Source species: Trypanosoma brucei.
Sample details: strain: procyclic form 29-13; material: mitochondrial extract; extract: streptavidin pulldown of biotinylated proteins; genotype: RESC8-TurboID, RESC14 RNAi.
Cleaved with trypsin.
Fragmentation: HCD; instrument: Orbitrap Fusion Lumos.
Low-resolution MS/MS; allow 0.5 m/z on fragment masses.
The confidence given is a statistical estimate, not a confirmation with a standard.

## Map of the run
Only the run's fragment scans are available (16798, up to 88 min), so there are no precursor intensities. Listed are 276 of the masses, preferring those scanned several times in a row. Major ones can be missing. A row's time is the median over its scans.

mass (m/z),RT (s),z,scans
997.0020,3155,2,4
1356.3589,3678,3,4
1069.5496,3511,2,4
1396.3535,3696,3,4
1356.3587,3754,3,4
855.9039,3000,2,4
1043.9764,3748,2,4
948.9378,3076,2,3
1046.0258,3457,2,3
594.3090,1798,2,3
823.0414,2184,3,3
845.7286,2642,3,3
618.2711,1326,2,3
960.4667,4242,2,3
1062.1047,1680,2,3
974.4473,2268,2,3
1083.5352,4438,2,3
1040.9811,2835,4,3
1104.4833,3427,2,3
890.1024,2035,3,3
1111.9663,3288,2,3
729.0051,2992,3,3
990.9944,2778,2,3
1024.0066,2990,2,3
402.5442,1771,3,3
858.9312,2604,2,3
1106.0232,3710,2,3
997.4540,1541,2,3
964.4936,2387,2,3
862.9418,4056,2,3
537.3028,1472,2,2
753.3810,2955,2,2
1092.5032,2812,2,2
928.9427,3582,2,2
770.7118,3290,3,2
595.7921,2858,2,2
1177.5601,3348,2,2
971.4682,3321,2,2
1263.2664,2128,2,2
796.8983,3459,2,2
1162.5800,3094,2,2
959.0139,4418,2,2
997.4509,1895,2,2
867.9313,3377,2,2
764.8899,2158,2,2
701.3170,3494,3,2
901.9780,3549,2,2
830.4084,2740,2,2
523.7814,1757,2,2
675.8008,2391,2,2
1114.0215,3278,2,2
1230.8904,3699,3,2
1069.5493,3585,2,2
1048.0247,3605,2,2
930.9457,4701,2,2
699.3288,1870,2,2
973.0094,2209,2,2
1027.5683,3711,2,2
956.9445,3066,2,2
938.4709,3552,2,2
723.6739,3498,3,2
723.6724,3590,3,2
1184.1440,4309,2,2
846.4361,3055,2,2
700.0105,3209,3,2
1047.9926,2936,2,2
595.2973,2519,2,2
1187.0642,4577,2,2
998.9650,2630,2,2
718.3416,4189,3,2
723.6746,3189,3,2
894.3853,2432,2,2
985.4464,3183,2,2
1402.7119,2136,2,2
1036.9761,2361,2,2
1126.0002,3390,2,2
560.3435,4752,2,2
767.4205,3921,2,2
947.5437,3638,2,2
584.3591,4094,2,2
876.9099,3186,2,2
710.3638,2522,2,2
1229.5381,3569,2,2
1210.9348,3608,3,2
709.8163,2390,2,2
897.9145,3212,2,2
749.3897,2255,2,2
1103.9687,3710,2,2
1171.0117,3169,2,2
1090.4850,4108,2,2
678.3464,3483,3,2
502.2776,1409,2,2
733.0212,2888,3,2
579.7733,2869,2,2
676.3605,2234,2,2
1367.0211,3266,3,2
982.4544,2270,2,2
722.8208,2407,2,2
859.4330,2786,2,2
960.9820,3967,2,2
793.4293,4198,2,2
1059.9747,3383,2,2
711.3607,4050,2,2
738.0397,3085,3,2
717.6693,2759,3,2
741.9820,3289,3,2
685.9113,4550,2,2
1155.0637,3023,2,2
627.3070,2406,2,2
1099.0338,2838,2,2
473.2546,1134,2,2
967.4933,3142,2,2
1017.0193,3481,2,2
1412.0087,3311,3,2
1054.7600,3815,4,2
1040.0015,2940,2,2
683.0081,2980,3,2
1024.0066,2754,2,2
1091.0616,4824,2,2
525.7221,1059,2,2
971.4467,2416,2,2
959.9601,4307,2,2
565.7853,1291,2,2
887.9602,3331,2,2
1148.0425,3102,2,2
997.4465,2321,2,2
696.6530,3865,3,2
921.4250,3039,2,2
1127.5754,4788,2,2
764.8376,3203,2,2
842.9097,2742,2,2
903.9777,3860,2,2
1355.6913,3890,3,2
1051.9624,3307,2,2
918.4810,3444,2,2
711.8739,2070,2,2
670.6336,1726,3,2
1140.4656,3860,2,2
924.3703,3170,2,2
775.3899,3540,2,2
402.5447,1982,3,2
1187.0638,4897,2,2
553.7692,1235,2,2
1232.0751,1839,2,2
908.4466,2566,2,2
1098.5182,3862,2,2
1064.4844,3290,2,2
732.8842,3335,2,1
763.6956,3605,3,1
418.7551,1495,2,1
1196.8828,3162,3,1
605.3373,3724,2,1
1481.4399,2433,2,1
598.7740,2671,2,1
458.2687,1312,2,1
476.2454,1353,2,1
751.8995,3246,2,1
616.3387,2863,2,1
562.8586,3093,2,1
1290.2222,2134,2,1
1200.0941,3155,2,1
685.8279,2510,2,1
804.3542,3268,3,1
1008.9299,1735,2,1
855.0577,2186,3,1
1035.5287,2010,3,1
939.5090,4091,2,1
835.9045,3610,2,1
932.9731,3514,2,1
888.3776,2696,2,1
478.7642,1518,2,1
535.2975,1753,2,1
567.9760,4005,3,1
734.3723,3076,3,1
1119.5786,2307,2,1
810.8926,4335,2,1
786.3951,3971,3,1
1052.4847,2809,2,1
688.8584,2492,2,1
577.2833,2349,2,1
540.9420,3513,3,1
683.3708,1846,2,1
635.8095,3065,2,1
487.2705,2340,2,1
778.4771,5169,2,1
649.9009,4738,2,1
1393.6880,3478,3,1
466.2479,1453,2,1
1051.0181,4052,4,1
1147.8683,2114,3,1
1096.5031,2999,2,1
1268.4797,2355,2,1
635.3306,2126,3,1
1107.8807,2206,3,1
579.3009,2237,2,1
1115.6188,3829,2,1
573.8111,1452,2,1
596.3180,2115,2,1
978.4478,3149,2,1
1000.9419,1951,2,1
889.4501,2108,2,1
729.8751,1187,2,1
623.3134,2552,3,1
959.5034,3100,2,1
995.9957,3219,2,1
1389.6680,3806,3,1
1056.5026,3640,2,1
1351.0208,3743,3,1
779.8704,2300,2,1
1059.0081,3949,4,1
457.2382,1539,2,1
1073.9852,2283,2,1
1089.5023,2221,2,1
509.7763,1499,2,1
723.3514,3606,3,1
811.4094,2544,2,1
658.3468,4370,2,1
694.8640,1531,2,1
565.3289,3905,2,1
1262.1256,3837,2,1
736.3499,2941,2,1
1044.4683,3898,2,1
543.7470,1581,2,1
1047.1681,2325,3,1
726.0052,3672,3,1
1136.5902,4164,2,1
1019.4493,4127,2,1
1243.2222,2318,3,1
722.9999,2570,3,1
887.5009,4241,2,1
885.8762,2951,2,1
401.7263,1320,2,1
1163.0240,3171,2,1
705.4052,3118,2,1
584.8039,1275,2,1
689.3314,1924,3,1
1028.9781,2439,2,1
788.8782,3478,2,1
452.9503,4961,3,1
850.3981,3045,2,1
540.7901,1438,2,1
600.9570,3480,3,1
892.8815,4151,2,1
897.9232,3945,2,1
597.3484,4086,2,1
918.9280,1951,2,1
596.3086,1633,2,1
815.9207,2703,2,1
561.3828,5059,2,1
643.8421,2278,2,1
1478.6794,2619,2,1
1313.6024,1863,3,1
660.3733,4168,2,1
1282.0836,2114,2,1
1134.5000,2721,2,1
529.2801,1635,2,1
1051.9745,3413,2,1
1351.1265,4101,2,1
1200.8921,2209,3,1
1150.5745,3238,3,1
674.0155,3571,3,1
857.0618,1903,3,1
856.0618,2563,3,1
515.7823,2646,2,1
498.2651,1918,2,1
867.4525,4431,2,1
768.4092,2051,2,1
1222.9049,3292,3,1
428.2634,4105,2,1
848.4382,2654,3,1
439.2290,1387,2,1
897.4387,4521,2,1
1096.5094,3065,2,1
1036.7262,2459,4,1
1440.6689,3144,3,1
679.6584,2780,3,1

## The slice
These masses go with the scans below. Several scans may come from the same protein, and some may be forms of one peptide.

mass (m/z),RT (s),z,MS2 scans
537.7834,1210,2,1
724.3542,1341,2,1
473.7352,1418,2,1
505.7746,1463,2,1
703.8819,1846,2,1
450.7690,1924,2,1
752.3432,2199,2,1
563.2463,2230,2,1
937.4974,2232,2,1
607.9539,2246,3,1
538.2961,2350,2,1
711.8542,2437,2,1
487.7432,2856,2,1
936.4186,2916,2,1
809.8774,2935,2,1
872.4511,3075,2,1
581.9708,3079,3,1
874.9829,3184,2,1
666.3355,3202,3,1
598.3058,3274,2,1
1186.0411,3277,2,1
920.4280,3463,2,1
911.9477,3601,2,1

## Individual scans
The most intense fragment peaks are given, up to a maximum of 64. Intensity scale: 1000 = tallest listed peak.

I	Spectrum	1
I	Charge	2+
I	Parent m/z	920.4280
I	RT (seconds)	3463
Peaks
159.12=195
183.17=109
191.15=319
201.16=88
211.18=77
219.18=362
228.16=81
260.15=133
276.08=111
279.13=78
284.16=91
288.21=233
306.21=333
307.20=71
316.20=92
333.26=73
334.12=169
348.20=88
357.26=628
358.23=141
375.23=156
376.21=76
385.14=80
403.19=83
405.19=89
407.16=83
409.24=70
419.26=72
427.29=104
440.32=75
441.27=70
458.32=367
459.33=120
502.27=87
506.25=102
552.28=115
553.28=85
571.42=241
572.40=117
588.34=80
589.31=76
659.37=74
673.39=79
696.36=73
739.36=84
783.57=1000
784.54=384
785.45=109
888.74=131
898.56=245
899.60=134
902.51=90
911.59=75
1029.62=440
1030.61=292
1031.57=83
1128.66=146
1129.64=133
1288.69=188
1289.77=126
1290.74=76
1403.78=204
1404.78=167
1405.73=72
Ranked matches: {"FASMDC[Carbamidomethyl]VMDPDITPIK": 0.99}
Interpreted peaks:
a_2	191.15
b_2-H2O	201.16
b_2	219.18
y_2	260.15
b_3-H2O	288.21
b_3	306.21
y_3	357.26
y_3 13C	358.23
a_4	409.24
b_4-H2O	419.26
y_4-H2O	440.32
y_4	458.32
y_4 13C	459.33
b_5	552.28
y_5	571.42
y_5 13C	572.40
y_7	783.57
y_7 13C	784.54
y_8	898.56
y_8 13C	899.60
prec-H2O²⁺	911.59
y_9	1029.62
y_9 13C	1030.61
y_10	1128.66
y_11	1288.69
y_11 13C	1289.77
y_12	1403.78
y_12 13C	1404.78

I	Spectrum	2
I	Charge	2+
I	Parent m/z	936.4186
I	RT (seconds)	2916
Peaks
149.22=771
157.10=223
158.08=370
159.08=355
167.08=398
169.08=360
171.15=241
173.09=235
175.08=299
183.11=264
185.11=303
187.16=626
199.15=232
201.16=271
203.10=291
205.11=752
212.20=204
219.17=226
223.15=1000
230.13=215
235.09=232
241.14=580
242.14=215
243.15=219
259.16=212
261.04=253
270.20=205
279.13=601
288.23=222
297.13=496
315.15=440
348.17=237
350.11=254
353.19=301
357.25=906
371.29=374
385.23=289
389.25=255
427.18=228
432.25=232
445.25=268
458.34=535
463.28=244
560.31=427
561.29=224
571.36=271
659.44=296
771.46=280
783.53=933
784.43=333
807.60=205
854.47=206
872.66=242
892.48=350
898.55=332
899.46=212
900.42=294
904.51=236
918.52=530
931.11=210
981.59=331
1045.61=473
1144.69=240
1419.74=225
Compared with scan 1, this peptide measures about 31.98 Da heavier. The peaks in common include that scan's b_2, y_3, y_4, y_5, y_7 and y_8.
Ranked matches: {"FASM[Oxidation]DC[Carbamidomethyl]VM[Oxidation]DPDITPIK": 0.99}
Interpreted peaks:
b_2-H2O	201.16
b_2	219.17
y_2-NH3	243.15
b_3-H2O	288.23
y_3	357.25
y_4	458.34
y_5	571.36
y_7	783.53
y_7 13C	784.43
y_8	898.55
y_8 13C	899.46
y_9	1045.61
y_10	1144.69
y_12	1419.74

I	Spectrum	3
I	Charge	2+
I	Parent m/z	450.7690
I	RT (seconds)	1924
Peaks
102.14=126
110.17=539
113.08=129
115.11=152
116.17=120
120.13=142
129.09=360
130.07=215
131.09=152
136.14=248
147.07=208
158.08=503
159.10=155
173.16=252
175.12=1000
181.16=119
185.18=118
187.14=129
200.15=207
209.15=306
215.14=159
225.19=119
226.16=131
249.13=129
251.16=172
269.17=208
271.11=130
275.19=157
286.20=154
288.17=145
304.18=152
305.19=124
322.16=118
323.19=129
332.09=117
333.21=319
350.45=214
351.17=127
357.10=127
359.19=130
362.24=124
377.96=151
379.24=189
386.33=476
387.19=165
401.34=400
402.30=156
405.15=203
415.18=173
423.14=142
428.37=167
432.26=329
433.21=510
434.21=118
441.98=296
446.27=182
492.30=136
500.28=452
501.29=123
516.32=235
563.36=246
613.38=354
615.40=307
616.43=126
Ranked matches: {"ERVDLLR": 0.99}
Interpreted peaks:
a_1	102.14
y_1	175.12
b_2-NH3	269.17
b_2	286.20
y_2	288.17
y_6²⁺	386.33
y_3	401.34
prec-H2O²⁺	441.98
b_4	500.28
b_4 13C	501.29
y_4	516.32
b_5	613.38
y_5	615.40
y_5 13C	616.43

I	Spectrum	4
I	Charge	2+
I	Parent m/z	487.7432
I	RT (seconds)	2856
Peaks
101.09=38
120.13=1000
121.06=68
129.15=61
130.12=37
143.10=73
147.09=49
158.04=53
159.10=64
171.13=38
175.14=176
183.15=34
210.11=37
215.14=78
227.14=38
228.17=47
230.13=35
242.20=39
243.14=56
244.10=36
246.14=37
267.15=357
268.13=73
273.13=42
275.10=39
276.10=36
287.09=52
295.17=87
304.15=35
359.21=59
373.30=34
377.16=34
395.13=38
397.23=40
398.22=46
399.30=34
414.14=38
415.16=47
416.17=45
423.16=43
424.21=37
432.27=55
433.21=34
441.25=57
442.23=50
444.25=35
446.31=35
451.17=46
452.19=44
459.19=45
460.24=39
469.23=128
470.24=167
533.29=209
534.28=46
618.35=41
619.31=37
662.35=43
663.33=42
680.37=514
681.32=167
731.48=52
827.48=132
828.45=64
Ranked matches: {"FFFTQER": 0.99}
Interpreted peaks:
y_1	175.14
a_2	267.15
b_2	295.17
y_2	304.15
y_3	432.27
y_4	533.29
y_4 13C	534.28
y_5-H2O	662.35
y_5	680.37
y_5 13C	681.32
y_6	827.48
y_6 13C	828.45

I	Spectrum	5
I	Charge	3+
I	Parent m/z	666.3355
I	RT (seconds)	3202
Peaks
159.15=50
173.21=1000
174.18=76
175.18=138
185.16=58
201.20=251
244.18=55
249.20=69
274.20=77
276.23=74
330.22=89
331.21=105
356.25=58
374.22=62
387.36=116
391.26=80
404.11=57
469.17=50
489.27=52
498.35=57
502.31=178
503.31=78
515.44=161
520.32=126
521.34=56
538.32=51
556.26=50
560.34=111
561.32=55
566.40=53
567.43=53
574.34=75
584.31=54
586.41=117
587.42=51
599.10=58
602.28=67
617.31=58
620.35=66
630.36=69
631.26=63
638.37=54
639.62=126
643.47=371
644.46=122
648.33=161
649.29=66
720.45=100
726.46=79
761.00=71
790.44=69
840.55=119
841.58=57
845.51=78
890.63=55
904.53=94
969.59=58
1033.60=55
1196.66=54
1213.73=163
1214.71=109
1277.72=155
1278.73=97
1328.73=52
Ranked matches: {"SIEFKDPFENM[Oxidation]GAQLVR": 0.99}
Interpreted peaks:
a_2	173.21
y_1	175.18
b_2	201.20
y_2	274.20
b_3	330.22
y_3	387.36
y_4-NH3	498.35
y_4	515.44
b_9-H2O²⁺	538.32
y_5	586.41
y_11-H2O²⁺	630.36
y_11²⁺	639.62
y_6	643.47
y_6 13C	644.46
b_6	720.45
y_13²⁺	761.00
y_7	790.44
y_8	904.53
y_9	1033.60
y_11	1277.72
y_11 13C	1278.73

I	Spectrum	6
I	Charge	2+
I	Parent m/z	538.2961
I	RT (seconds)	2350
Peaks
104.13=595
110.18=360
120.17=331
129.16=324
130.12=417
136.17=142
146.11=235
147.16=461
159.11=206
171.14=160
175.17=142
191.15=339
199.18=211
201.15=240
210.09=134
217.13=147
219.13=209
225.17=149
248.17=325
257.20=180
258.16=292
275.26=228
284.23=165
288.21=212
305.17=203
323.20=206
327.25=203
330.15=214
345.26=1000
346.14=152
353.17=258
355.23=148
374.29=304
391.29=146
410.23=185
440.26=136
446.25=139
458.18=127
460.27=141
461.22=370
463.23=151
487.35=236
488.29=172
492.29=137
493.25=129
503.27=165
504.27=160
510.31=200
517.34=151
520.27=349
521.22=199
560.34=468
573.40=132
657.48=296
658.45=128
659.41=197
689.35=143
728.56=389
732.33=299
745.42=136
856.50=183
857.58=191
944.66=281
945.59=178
Ranked matches: {"MSEAGLLVQK": 0.99}
Interpreted peaks:
y_1-H2O	129.16
y_1-NH3	130.12
y_1	147.16
a_2	191.15
b_2-H2O	201.15
b_2	219.13
y_2-H2O	257.20
y_2-NH3	258.16
y_2	275.26
b_3-H2O	330.15
y_3	374.29
a_4	391.29
b_5-H2O	458.18
y_4	487.35
y_6	657.48
y_6 13C	658.45
y_7	728.56
y_8	857.58
y_9	944.66
y_9 13C	945.59

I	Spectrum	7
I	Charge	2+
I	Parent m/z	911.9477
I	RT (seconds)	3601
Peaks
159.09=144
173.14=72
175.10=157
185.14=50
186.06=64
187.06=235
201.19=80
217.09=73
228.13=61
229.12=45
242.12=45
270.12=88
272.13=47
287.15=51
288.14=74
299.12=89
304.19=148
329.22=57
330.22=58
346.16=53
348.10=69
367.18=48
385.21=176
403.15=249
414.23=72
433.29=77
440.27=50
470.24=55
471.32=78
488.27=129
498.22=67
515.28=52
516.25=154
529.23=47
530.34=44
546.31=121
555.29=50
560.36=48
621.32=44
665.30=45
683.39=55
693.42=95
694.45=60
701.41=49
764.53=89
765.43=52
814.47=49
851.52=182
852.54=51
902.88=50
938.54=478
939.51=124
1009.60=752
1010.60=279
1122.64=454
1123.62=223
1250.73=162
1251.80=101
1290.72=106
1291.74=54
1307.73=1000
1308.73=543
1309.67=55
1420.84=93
Ranked matches: {"GETDIGQLASSAFLEER": 0.99}
Interpreted peaks:
a_2	159.09
y_1	175.10
b_2	187.06
b_3-H2O	270.12
y_2-NH3	287.15
b_3	288.14
y_2	304.19
b_4-H2O	385.21
b_4	403.15
y_3	433.29
a_5	488.27
b_5-H2O	498.22
b_5	516.25
y_4-NH3	529.23
y_4	546.31
b_6-H2O	555.29
b_7-H2O	683.39
y_5	693.42
b_7	701.41
y_6	764.53
y_6 13C	765.43
b_8	814.47
y_7	851.52
y_7 13C	852.54
y_8	938.54
y_8 13C	939.51
y_9	1009.60
y_9 13C	1010.60
y_10	1122.64
y_10 13C	1123.62
y_11	1250.73
y_11 13C	1251.80
y_12-NH3	1290.72
y_12-NH3 13C	1291.74
y_12	1307.73
y_12 13C	1308.73
y_13	1420.84

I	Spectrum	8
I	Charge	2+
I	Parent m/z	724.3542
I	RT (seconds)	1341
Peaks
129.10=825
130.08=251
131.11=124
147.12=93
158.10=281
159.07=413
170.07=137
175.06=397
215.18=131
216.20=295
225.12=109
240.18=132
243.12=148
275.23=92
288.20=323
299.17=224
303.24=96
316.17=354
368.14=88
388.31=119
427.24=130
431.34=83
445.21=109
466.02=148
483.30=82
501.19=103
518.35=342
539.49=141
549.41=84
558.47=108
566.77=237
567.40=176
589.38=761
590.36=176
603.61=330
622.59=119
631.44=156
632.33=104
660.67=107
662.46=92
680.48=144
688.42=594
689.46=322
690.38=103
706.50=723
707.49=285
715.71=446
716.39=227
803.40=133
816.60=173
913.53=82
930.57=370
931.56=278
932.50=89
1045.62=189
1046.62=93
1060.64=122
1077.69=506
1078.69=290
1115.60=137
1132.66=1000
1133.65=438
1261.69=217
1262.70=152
Ranked matches: {"WESDNQVASQKR": 0.99}
Interpreted peaks:
y_1-NH3	158.10
y_1	175.06
a_2	288.20
y_2	303.24
b_2	316.17
y_3	431.34
y_8²⁺	466.02
y_4	518.35
y_10²⁺	566.77
y_5	589.38
y_5 13C	590.36
y_11²⁺	631.44
y_6	688.42
y_6 13C	689.46
prec-H2O²⁺	715.71
y_7	816.60
y_8-NH3	913.53
y_8	930.57
y_8 13C	931.56
y_9	1045.62
y_9 13C	1046.62
y_10-NH3	1115.60
y_10	1132.66
y_10 13C	1133.65
y_11	1261.69
y_11 13C	1262.70

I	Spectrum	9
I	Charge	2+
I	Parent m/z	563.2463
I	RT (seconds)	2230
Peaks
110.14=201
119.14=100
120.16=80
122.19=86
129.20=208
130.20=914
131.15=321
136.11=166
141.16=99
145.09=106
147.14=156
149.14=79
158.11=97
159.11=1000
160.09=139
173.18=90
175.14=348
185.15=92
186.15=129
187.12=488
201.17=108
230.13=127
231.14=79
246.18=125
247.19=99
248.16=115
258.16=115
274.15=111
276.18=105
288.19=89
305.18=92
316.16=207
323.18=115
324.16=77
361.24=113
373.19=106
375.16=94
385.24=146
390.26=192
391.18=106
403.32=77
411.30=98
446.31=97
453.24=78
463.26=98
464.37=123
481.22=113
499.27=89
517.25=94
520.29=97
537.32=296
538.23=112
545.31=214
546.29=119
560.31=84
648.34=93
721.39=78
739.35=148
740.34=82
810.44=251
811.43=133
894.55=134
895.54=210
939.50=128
Ranked matches: no reliable match

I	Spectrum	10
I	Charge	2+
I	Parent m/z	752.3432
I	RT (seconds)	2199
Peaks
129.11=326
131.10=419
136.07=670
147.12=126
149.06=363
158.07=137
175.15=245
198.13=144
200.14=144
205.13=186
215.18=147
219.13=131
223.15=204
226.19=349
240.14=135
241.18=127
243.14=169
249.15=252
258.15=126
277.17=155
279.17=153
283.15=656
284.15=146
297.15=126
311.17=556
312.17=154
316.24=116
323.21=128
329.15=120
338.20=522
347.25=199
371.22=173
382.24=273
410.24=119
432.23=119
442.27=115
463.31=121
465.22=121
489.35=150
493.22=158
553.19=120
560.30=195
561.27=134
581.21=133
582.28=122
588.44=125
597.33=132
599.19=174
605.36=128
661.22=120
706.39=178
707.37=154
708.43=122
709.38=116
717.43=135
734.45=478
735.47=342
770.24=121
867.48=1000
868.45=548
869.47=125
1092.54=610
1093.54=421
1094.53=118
Ranked matches: {"YFTPQPTSEDYR": 0.99}
Interpreted peaks:
y_1-NH3	158.07
y_1	175.15
a_2	283.15
b_2	311.17
y_2	338.20
y_4	582.28
y_10²⁺	597.33
a_6	706.39
b_6-NH3	717.43
b_6	734.45
y_6	770.24
y_7	867.48
y_7 13C	868.45
y_9	1092.54
y_9 13C	1093.54

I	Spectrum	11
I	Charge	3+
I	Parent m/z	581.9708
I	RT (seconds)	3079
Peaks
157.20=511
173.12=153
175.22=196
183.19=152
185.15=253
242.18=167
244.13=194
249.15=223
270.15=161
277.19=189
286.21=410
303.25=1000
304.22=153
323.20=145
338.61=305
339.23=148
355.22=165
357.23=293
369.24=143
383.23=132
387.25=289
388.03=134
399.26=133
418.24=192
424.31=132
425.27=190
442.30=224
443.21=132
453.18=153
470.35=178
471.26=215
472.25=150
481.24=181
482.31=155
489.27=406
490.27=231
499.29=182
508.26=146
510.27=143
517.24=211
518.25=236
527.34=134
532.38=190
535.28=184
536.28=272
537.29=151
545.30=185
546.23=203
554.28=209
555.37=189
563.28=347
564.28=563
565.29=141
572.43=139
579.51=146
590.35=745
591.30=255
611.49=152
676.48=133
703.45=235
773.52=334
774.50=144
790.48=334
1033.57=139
Ranked matches: {"ALDGLLQDQSLTADQR": 0.99}
Interpreted peaks:
a_2 or y_1-H2O	157.20
y_1	175.22
b_2	185.15
y_2-NH3	286.21
y_2	303.25
b_4-H2O	339.23
b_4	357.23
y_3	418.24
a_5	442.30
b_5	470.35
y_4-H2O	471.26
y_4	489.27
y_9²⁺	517.24
y_5	590.35
y_5 13C	591.30
y_6	703.45
y_7	790.48
y_9	1033.57

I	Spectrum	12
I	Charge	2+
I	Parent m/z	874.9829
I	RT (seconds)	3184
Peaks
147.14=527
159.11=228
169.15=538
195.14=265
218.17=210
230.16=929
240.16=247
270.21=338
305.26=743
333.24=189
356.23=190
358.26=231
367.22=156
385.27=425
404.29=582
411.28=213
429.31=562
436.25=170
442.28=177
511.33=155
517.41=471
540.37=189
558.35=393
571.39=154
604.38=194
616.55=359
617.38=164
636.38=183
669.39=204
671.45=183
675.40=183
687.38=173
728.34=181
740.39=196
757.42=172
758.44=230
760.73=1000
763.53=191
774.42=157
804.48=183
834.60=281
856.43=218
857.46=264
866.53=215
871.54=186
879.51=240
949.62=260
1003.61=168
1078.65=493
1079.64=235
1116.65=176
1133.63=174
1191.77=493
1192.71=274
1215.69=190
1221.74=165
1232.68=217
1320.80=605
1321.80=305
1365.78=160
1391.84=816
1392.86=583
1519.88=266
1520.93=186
Ranked matches: {"TQKAELEDAFVLVSAK": 0.99}
Interpreted peaks:
y_1	147.14
y_2	218.17
b_2	230.16
y_3	305.26
b_3	358.26
y_4	404.29
b_4-H2O	411.28
b_4	429.31
y_5	517.41
b_5-H2O	540.37
b_5	558.35
y_6	616.55
y_6 13C	617.38
b_6	671.45
y_14²⁺	760.73
y_7	763.53
y_8	834.60
y_9	949.62
y_10	1078.65
y_10 13C	1079.64
b_10-NH3	1116.65
b_10	1133.63
y_11	1191.77
y_11 13C	1192.71
b_11-NH3	1215.69
b_11	1232.68
y_12	1320.80
y_12 13C	1321.80
y_13	1391.84
y_13 13C	1392.86
y_14	1519.88
y_14 13C	1520.93

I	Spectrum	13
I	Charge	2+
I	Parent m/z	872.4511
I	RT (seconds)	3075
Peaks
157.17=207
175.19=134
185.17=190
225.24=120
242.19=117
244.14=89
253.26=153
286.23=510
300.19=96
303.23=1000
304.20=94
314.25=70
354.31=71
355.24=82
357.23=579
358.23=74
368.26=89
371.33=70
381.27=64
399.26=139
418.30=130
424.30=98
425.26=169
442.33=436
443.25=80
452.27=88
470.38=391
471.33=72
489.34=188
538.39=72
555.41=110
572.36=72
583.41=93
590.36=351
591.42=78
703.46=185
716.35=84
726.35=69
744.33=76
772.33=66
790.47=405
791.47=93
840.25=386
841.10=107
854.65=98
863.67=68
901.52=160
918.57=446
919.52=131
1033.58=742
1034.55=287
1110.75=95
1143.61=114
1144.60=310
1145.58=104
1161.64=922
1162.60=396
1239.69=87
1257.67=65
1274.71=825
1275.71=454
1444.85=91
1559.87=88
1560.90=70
The same neutral mass as scan 11, in a different charge state and at about the same time. Shared peaks include that scan's y_1, y_2, y_3, y_4, y_5, y_6, y_7 and y_9.
Ranked matches: {"ALDGLLQDQSLTADQR": 0.99}
Interpreted peaks:
a_2 or y_1-H2O	157.17
y_1	175.19
b_2	185.17
y_2-NH3	286.23
b_3	300.19
y_2	303.23
b_4	357.23
b_4 13C	358.23
y_3	418.30
a_5	442.33
b_5-H2O	452.27
b_5	470.38
y_4	489.34
a_6	555.41
b_6	583.41
y_5	590.36
y_5 13C	591.42
y_6	703.46
y_7-H2O	772.33
y_7	790.47
y_7 13C	791.47
prec-H2O²⁺	863.67
y_8-NH3	901.52
y_8	918.57
y_8 13C	919.52
y_9	1033.58
y_9 13C	1034.55
y_10-H2O	1143.61
y_10-NH3	1144.60
y_10-NH3 13C	1145.58
y_10	1161.64
y_10 13C	1162.60
y_11-NH3	1257.67
y_11	1274.71
y_11 13C	1275.71
y_13	1444.85
y_14	1559.87
y_14 13C	1560.90

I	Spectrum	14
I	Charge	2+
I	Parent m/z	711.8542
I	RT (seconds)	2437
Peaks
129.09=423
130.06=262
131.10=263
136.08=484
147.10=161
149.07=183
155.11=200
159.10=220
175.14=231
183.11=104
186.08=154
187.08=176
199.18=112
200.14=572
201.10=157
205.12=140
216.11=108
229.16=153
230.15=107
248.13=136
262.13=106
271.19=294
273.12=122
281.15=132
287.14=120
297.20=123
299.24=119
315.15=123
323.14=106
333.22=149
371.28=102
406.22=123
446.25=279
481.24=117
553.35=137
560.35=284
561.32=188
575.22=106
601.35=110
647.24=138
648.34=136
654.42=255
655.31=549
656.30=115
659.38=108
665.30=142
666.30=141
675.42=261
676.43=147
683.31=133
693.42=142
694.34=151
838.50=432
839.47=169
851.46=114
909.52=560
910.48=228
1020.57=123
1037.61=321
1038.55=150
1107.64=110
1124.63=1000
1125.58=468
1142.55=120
Ranked matches: {"AGAVSQAYNDLASR": 0.99}
Interpreted peaks:
b_2	129.09
imm(Y)	136.08
y_1	175.14
b_3	200.14
y_2	262.13
a_4	271.19
b_4-H2O	281.15
b_4	299.24
y_3	333.22
y_4	446.25
y_5	561.32
y_6	675.42
y_6 13C	676.43
y_7	838.50
y_7 13C	839.47
y_8	909.52
y_8 13C	910.48
y_9-NH3	1020.57
y_9	1037.61
y_9 13C	1038.55
y_10	1124.63
y_10 13C	1125.58

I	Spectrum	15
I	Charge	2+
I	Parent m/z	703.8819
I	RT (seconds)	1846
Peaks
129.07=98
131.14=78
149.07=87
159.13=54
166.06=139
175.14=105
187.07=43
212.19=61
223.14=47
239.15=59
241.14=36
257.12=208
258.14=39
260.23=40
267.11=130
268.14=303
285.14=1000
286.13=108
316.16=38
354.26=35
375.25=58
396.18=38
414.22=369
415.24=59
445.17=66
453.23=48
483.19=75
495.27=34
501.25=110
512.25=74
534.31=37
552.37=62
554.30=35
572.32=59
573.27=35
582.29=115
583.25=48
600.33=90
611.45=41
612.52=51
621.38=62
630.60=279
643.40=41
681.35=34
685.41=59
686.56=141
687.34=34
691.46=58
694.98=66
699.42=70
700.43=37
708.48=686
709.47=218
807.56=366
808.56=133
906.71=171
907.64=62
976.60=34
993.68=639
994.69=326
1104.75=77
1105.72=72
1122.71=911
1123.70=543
Ranked matches: {"FHESVVPVHTVR": 0.99}
Interpreted peaks:
y_1	175.14
a_2 or y_2-NH3	257.12
b_2-H2O	267.11
b_2	285.14
y_3	375.25
b_3-H2O	396.18
b_3	414.22
b_3 13C	415.24
b_4-H2O	483.19
y_4-NH3	495.27
b_4	501.25
y_4	512.25
a_5	572.32
b_5-H2O	582.29
b_5-H2O 13C	583.25
b_5	600.33
y_5	611.45
y_11²⁺	630.60
b_6-H2O	681.35
y_6-NH3	691.46
prec-H2O²⁺	694.98
b_6	699.42
b_6 13C	700.43
y_6	708.48
y_6 13C	709.47
y_7	807.56
y_7 13C	808.56
y_8	906.71
y_8 13C	907.64
y_9-NH3	976.60
y_9	993.68
y_9 13C	994.69
y_10-H2O	1104.75
y_10	1122.71
y_10 13C	1123.70

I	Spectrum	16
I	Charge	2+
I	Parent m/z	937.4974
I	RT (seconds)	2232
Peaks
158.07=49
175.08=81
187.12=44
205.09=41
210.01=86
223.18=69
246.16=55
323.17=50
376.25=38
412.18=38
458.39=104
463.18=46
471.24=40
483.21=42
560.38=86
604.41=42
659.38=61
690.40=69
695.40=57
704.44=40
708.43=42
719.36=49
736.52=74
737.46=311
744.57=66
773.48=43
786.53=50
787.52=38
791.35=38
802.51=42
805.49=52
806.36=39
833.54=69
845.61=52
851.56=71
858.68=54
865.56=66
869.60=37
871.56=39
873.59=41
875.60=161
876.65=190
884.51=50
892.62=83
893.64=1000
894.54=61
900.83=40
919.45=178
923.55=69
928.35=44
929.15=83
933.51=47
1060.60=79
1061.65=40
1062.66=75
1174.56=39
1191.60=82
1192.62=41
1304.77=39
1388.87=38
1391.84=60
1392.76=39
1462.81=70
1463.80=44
Ranked matches: {"IASDVSLQHHNVDALVR": 0.90}
Interpreted peaks:
y_1-NH3	158.07
y_1	175.08
y_4	458.39
y_7	786.53
y_15²⁺	845.61
b_9-H2O	933.51

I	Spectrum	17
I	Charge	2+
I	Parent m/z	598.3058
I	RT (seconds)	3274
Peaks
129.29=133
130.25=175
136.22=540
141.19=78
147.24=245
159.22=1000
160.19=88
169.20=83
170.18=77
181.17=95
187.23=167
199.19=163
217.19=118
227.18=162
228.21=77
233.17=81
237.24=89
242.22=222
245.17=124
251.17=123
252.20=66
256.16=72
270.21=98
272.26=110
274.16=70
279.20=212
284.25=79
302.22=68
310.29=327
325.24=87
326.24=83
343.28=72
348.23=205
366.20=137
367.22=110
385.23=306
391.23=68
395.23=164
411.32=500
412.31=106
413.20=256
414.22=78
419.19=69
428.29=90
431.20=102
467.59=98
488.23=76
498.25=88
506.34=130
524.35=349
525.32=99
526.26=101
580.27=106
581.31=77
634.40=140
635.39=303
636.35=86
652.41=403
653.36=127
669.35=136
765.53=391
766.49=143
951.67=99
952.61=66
Ranked matches: {"EDWLQITYK": 0.99}
Interpreted peaks:
imm(Y)	136.22
y_1	147.24
imm(W)	159.22
a_2	217.19
b_2-H2O	227.18
b_2	245.17
y_2	310.29
y_3	411.32
y_3 13C	412.31
b_3-H2O	413.20
b_3	431.20
y_4-H2O	506.34
y_4	524.35
y_4 13C	525.32
b_4-H2O	526.26
y_5-H2O	634.40
y_5-NH3	635.39
y_5-NH3 13C	636.35
y_5	652.41
y_5 13C	653.36
y_6	765.53
y_6 13C	766.49
y_7	951.67
y_7 13C	952.61

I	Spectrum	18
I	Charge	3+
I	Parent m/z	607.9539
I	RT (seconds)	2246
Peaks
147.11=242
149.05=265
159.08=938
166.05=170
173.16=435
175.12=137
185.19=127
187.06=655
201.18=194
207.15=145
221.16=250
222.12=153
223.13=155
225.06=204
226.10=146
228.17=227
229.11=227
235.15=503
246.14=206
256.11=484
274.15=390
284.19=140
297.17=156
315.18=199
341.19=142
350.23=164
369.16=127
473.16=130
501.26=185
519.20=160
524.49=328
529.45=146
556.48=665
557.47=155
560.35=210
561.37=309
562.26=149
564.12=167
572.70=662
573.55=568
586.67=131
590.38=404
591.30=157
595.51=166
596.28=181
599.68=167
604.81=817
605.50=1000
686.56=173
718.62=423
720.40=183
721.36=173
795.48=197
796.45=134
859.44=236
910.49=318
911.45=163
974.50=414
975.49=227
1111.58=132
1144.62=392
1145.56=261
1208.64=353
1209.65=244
Ranked matches: {"DASLGGIPHDTYAM[Oxidation]TTR": 0.99}
Interpreted peaks:
a_2	159.08
y_1	175.12
b_2	187.06
a_3	246.14
b_3-H2O	256.11
b_3	274.15
b_4-H2O	369.16
b_6	501.26
y_9²⁺	556.48
y_10²⁺	604.81
y_13²⁺	718.62
y_7	859.44
y_8	974.50
y_8 13C	975.49
y_9	1111.58
y_10	1208.64

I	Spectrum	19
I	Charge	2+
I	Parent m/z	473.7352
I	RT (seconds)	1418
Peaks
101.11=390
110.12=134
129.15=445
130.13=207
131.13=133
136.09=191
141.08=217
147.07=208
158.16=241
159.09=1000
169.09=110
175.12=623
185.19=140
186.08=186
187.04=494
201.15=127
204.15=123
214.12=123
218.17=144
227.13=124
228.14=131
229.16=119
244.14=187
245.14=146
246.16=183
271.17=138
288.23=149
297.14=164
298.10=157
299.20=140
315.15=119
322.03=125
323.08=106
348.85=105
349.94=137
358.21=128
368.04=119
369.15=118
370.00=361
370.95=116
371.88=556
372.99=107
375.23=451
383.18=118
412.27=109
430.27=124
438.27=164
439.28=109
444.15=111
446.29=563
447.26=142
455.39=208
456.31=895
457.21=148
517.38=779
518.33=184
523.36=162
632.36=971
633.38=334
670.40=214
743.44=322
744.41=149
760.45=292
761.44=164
Ranked matches: {"DAQDAASLR": 0.99}
Interpreted peaks:
a_2	159.09
b_2-H2O	169.09
y_1	175.12
b_2	187.04
y_2-NH3	271.17
y_2	288.23
b_3-H2O	297.14
b_3	315.15
y_3-NH3	358.21
y_3	375.23
y_4	446.29
y_4 13C	447.26
y_5	517.38
y_5 13C	518.33
y_6	632.36
y_6 13C	633.38
y_7	760.45
y_7 13C	761.44

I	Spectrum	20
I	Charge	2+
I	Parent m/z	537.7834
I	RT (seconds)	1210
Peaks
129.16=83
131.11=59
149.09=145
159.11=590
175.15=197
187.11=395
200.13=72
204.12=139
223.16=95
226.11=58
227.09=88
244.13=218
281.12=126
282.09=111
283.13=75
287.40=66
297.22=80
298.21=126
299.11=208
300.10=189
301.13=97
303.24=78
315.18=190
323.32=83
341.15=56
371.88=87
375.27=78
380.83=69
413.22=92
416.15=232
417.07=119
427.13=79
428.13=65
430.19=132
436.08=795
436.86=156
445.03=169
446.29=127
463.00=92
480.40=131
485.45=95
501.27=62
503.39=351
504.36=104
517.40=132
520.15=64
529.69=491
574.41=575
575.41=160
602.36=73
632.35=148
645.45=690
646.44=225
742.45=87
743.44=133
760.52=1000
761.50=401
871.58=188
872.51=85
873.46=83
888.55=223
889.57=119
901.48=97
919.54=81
Relative to scan 19, the neutral mass is about 128.10 Da heavier. Shared peaks include that scan's b_2 and b_3. Shifted by that mass: that scan's y_1 to 303.24 (y_2 here), y_3 to 503.39 (y_4 here), y_4 to 574.41 (y_5 here), y_5 to 645.45 (y_6 here), y_6 to 760.52 (y_7 here).
Ranked matches: {"DAQDAASLRK": 0.99}
Interpreted peaks:
y_1-H2O	129.16
a_2	159.11
b_2	187.11
b_3-H2O	297.22
b_3-NH3	298.21
y_2	303.24
b_3	315.18
y_6²⁺	323.32
y_7²⁺	380.83
b_4-NH3	413.22
b_4	430.19
y_8²⁺	445.03
y_9²⁺	480.40
b_5	501.27
y_4	503.39
y_4 13C	504.36
prec-NH3²⁺	529.69
y_5	574.41
y_5 13C	575.41
y_6	645.45
y_6 13C	646.44
y_7-H2O	742.45
y_7-NH3	743.44
y_7	760.52
y_7 13C	761.50
y_8	888.55
y_8 13C	889.57

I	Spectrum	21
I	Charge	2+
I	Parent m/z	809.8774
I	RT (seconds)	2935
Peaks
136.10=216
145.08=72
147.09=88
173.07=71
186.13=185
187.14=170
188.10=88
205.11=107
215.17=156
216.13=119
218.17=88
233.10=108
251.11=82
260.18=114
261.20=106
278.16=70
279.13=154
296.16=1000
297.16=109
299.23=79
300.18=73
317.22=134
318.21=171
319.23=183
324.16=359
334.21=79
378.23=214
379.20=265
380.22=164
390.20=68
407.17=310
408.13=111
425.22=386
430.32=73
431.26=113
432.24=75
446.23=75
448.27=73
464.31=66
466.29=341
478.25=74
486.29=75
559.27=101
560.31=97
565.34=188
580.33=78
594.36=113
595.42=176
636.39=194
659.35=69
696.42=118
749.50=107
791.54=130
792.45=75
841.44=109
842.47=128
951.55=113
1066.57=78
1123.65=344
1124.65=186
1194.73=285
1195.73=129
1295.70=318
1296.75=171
Ranked matches: {"C[Carbamidomethyl]YTAGDSDIAVFTAK": 0.99}
Interpreted peaks:
imm(Y)	136.10
y_1	147.09
y_2	218.17
a_2	296.16
y_3	319.23
b_2	324.16
b_3-H2O	407.17
b_3-H2O 13C	408.13
b_3	425.22
y_4-H2O	448.27
y_4	466.29
b_4-H2O	478.25
y_5	565.34
y_6	636.39
y_7	749.50
y_9	951.55
y_10	1066.57
y_11	1123.65
y_11 13C	1124.65
y_12	1194.73
y_12 13C	1195.73
y_13	1295.70
y_13 13C	1296.75

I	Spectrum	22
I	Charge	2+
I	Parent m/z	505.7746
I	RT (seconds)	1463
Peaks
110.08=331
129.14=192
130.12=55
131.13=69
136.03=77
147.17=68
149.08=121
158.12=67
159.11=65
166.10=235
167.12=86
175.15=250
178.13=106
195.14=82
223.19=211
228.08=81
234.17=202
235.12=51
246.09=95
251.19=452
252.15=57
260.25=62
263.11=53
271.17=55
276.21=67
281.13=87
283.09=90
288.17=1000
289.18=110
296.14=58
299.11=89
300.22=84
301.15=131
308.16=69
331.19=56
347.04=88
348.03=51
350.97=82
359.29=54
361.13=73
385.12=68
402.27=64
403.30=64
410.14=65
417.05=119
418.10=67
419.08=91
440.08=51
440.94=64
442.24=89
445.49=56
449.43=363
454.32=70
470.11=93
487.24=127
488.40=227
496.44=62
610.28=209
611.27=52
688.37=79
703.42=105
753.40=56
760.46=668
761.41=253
Ranked matches: {"LHGNSVDIR": 0.99}
Interpreted peaks:
imm(H)	110.08
y_1-NH3	158.12
y_1	175.15
a_2	223.19
b_2	251.19
y_2-NH3	271.17
y_2	288.17
b_3	308.16
y_3	403.30
y_8²⁺	449.43
y_6	703.42
y_7	760.46
y_7 13C	761.41

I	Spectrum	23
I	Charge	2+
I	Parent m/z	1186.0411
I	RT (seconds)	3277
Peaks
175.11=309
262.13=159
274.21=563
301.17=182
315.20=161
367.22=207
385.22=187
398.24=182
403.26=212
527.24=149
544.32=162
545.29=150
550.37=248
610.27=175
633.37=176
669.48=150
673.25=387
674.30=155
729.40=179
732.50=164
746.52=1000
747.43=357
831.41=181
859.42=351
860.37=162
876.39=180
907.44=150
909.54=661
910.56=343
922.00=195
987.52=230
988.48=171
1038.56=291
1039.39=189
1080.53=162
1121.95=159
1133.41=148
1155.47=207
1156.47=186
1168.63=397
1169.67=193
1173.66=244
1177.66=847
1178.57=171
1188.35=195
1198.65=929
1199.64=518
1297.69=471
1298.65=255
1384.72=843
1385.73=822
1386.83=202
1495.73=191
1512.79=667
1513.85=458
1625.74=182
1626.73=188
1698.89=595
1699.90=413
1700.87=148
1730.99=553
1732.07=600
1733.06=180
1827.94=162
Ranked matches: {"KGDNEEWQSVC[Carbamidomethyl]EYPVFEVR": 0.99}
Interpreted peaks:
y_1	175.11
y_2	274.21
b_3	301.17
y_3-H2O	385.22
b_4-NH3	398.24
y_3	403.26
b_5-NH3	527.24
b_5	544.32
y_4	550.37
b_6	673.25
b_6 13C	674.30
y_6-NH3	729.40
y_6	746.52
y_6 13C	747.43
a_7	831.41
b_7	859.42
b_7 13C	860.37
y_7	909.54
y_7 13C	910.56
b_8	987.52
b_8 13C	988.48
y_8	1038.56
y_8 13C	1039.39
b_10-H2O	1155.47
b_10-H2O 13C	1156.47
b_10	1173.66
y_9	1198.65
y_9 13C	1199.64
y_10	1297.69
y_10 13C	1298.65
y_11	1384.72
y_11 13C	1385.73
y_12-NH3	1495.73
y_12	1512.79
y_12 13C	1513.85
b_13	1625.74
b_13 13C	1626.73
y_13	1698.89
y_13 13C	1699.90
y_14	1827.94

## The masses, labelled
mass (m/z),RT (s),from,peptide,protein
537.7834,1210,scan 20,DAQDAASLRK,Tb07.26A24.630
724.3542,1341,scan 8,WESDNQVASQKR,Tb07.26A24.630
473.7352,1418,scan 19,DAQDAASLR,Tb07.26A24.630
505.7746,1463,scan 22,LHGNSVDIR,Uncharacterized protein (Q386C8)
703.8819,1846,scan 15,FHESVVPVHTVR,NAD-specific glutamate dehydrogenase (Q38EX6)
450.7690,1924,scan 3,ERVDLLR,a variant or close relative of HSP60
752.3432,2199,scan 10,YFTPQPTSEDYR,NAD-specific glutamate dehydrogenase (Q38EX6)
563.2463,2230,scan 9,no label,-
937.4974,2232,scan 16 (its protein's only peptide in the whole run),IASDVSLQHHNVDALVR,Tb05.1P6.80 (rests on one peptide)
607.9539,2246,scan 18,DASLGGIPHDTYAM[Oxidation]TTR,NAD-specific glutamate dehydrogenase (Q38EX6)
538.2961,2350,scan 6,MSEAGLLVQK,Uncharacterized protein (Q387C3)
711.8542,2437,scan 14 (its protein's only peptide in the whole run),AGAVSQAYNDLASR,60S ribosomal protein L18a (Q382C4) (rests on one peptide)
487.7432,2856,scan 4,FFFTQER,Tb05.29K2.760
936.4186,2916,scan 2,FASM[Oxidation]DC[Carbamidomethyl]VM[Oxidation]DPDITPIK,Tb07.26A24.630
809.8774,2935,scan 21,C[Carbamidomethyl]YTAGDSDIAVFTAK,NAD-specific glutamate dehydrogenase (Q38EX6)
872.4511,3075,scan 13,ALDGLLQDQSLTADQR,HSP60
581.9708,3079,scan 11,ALDGLLQDQSLTADQR,HSP60
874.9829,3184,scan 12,TQKAELEDAFVLVSAK,HSP60
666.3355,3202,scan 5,SIEFKDPFENM[Oxidation]GAQLVR,HSP60
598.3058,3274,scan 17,EDWLQITYK,Tb07.26A24.630
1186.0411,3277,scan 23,KGDNEEWQSVC[Carbamidomethyl]EYPVFEVR,Tb07.26A24.630
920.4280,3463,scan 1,FASMDC[Carbamidomethyl]VMDPDITPIK,Tb07.26A24.630
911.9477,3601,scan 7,GETDIGQLASSAFLEER,NAD-specific glutamate dehydrogenase (Q38EX6)

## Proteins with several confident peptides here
- Scans 1, 2, 8, 17, 19, 20 and 23: 6 peptides of Uncharacterized protein (Tb07.26A24.630, Q57X78). These scans cover residues 38-49, 65-80, 195-203, 210-228 and 257-266 of its 275 residues.
- Scans 3, 5, 11, 12 and 13: 4 peptides of Chaperonin HSP60, mitochondrial (HSP60, Q37683) or of its close relatives.
- Scans 7, 10, 15, 18 and 21: 5 peptides of NAD-specific glutamate dehydrogenase (Tb09.160.4310, Q38EX6). These scans cover residues 140-154, 166-182, 197-208, 314-325 and 603-619 of its 992 residues.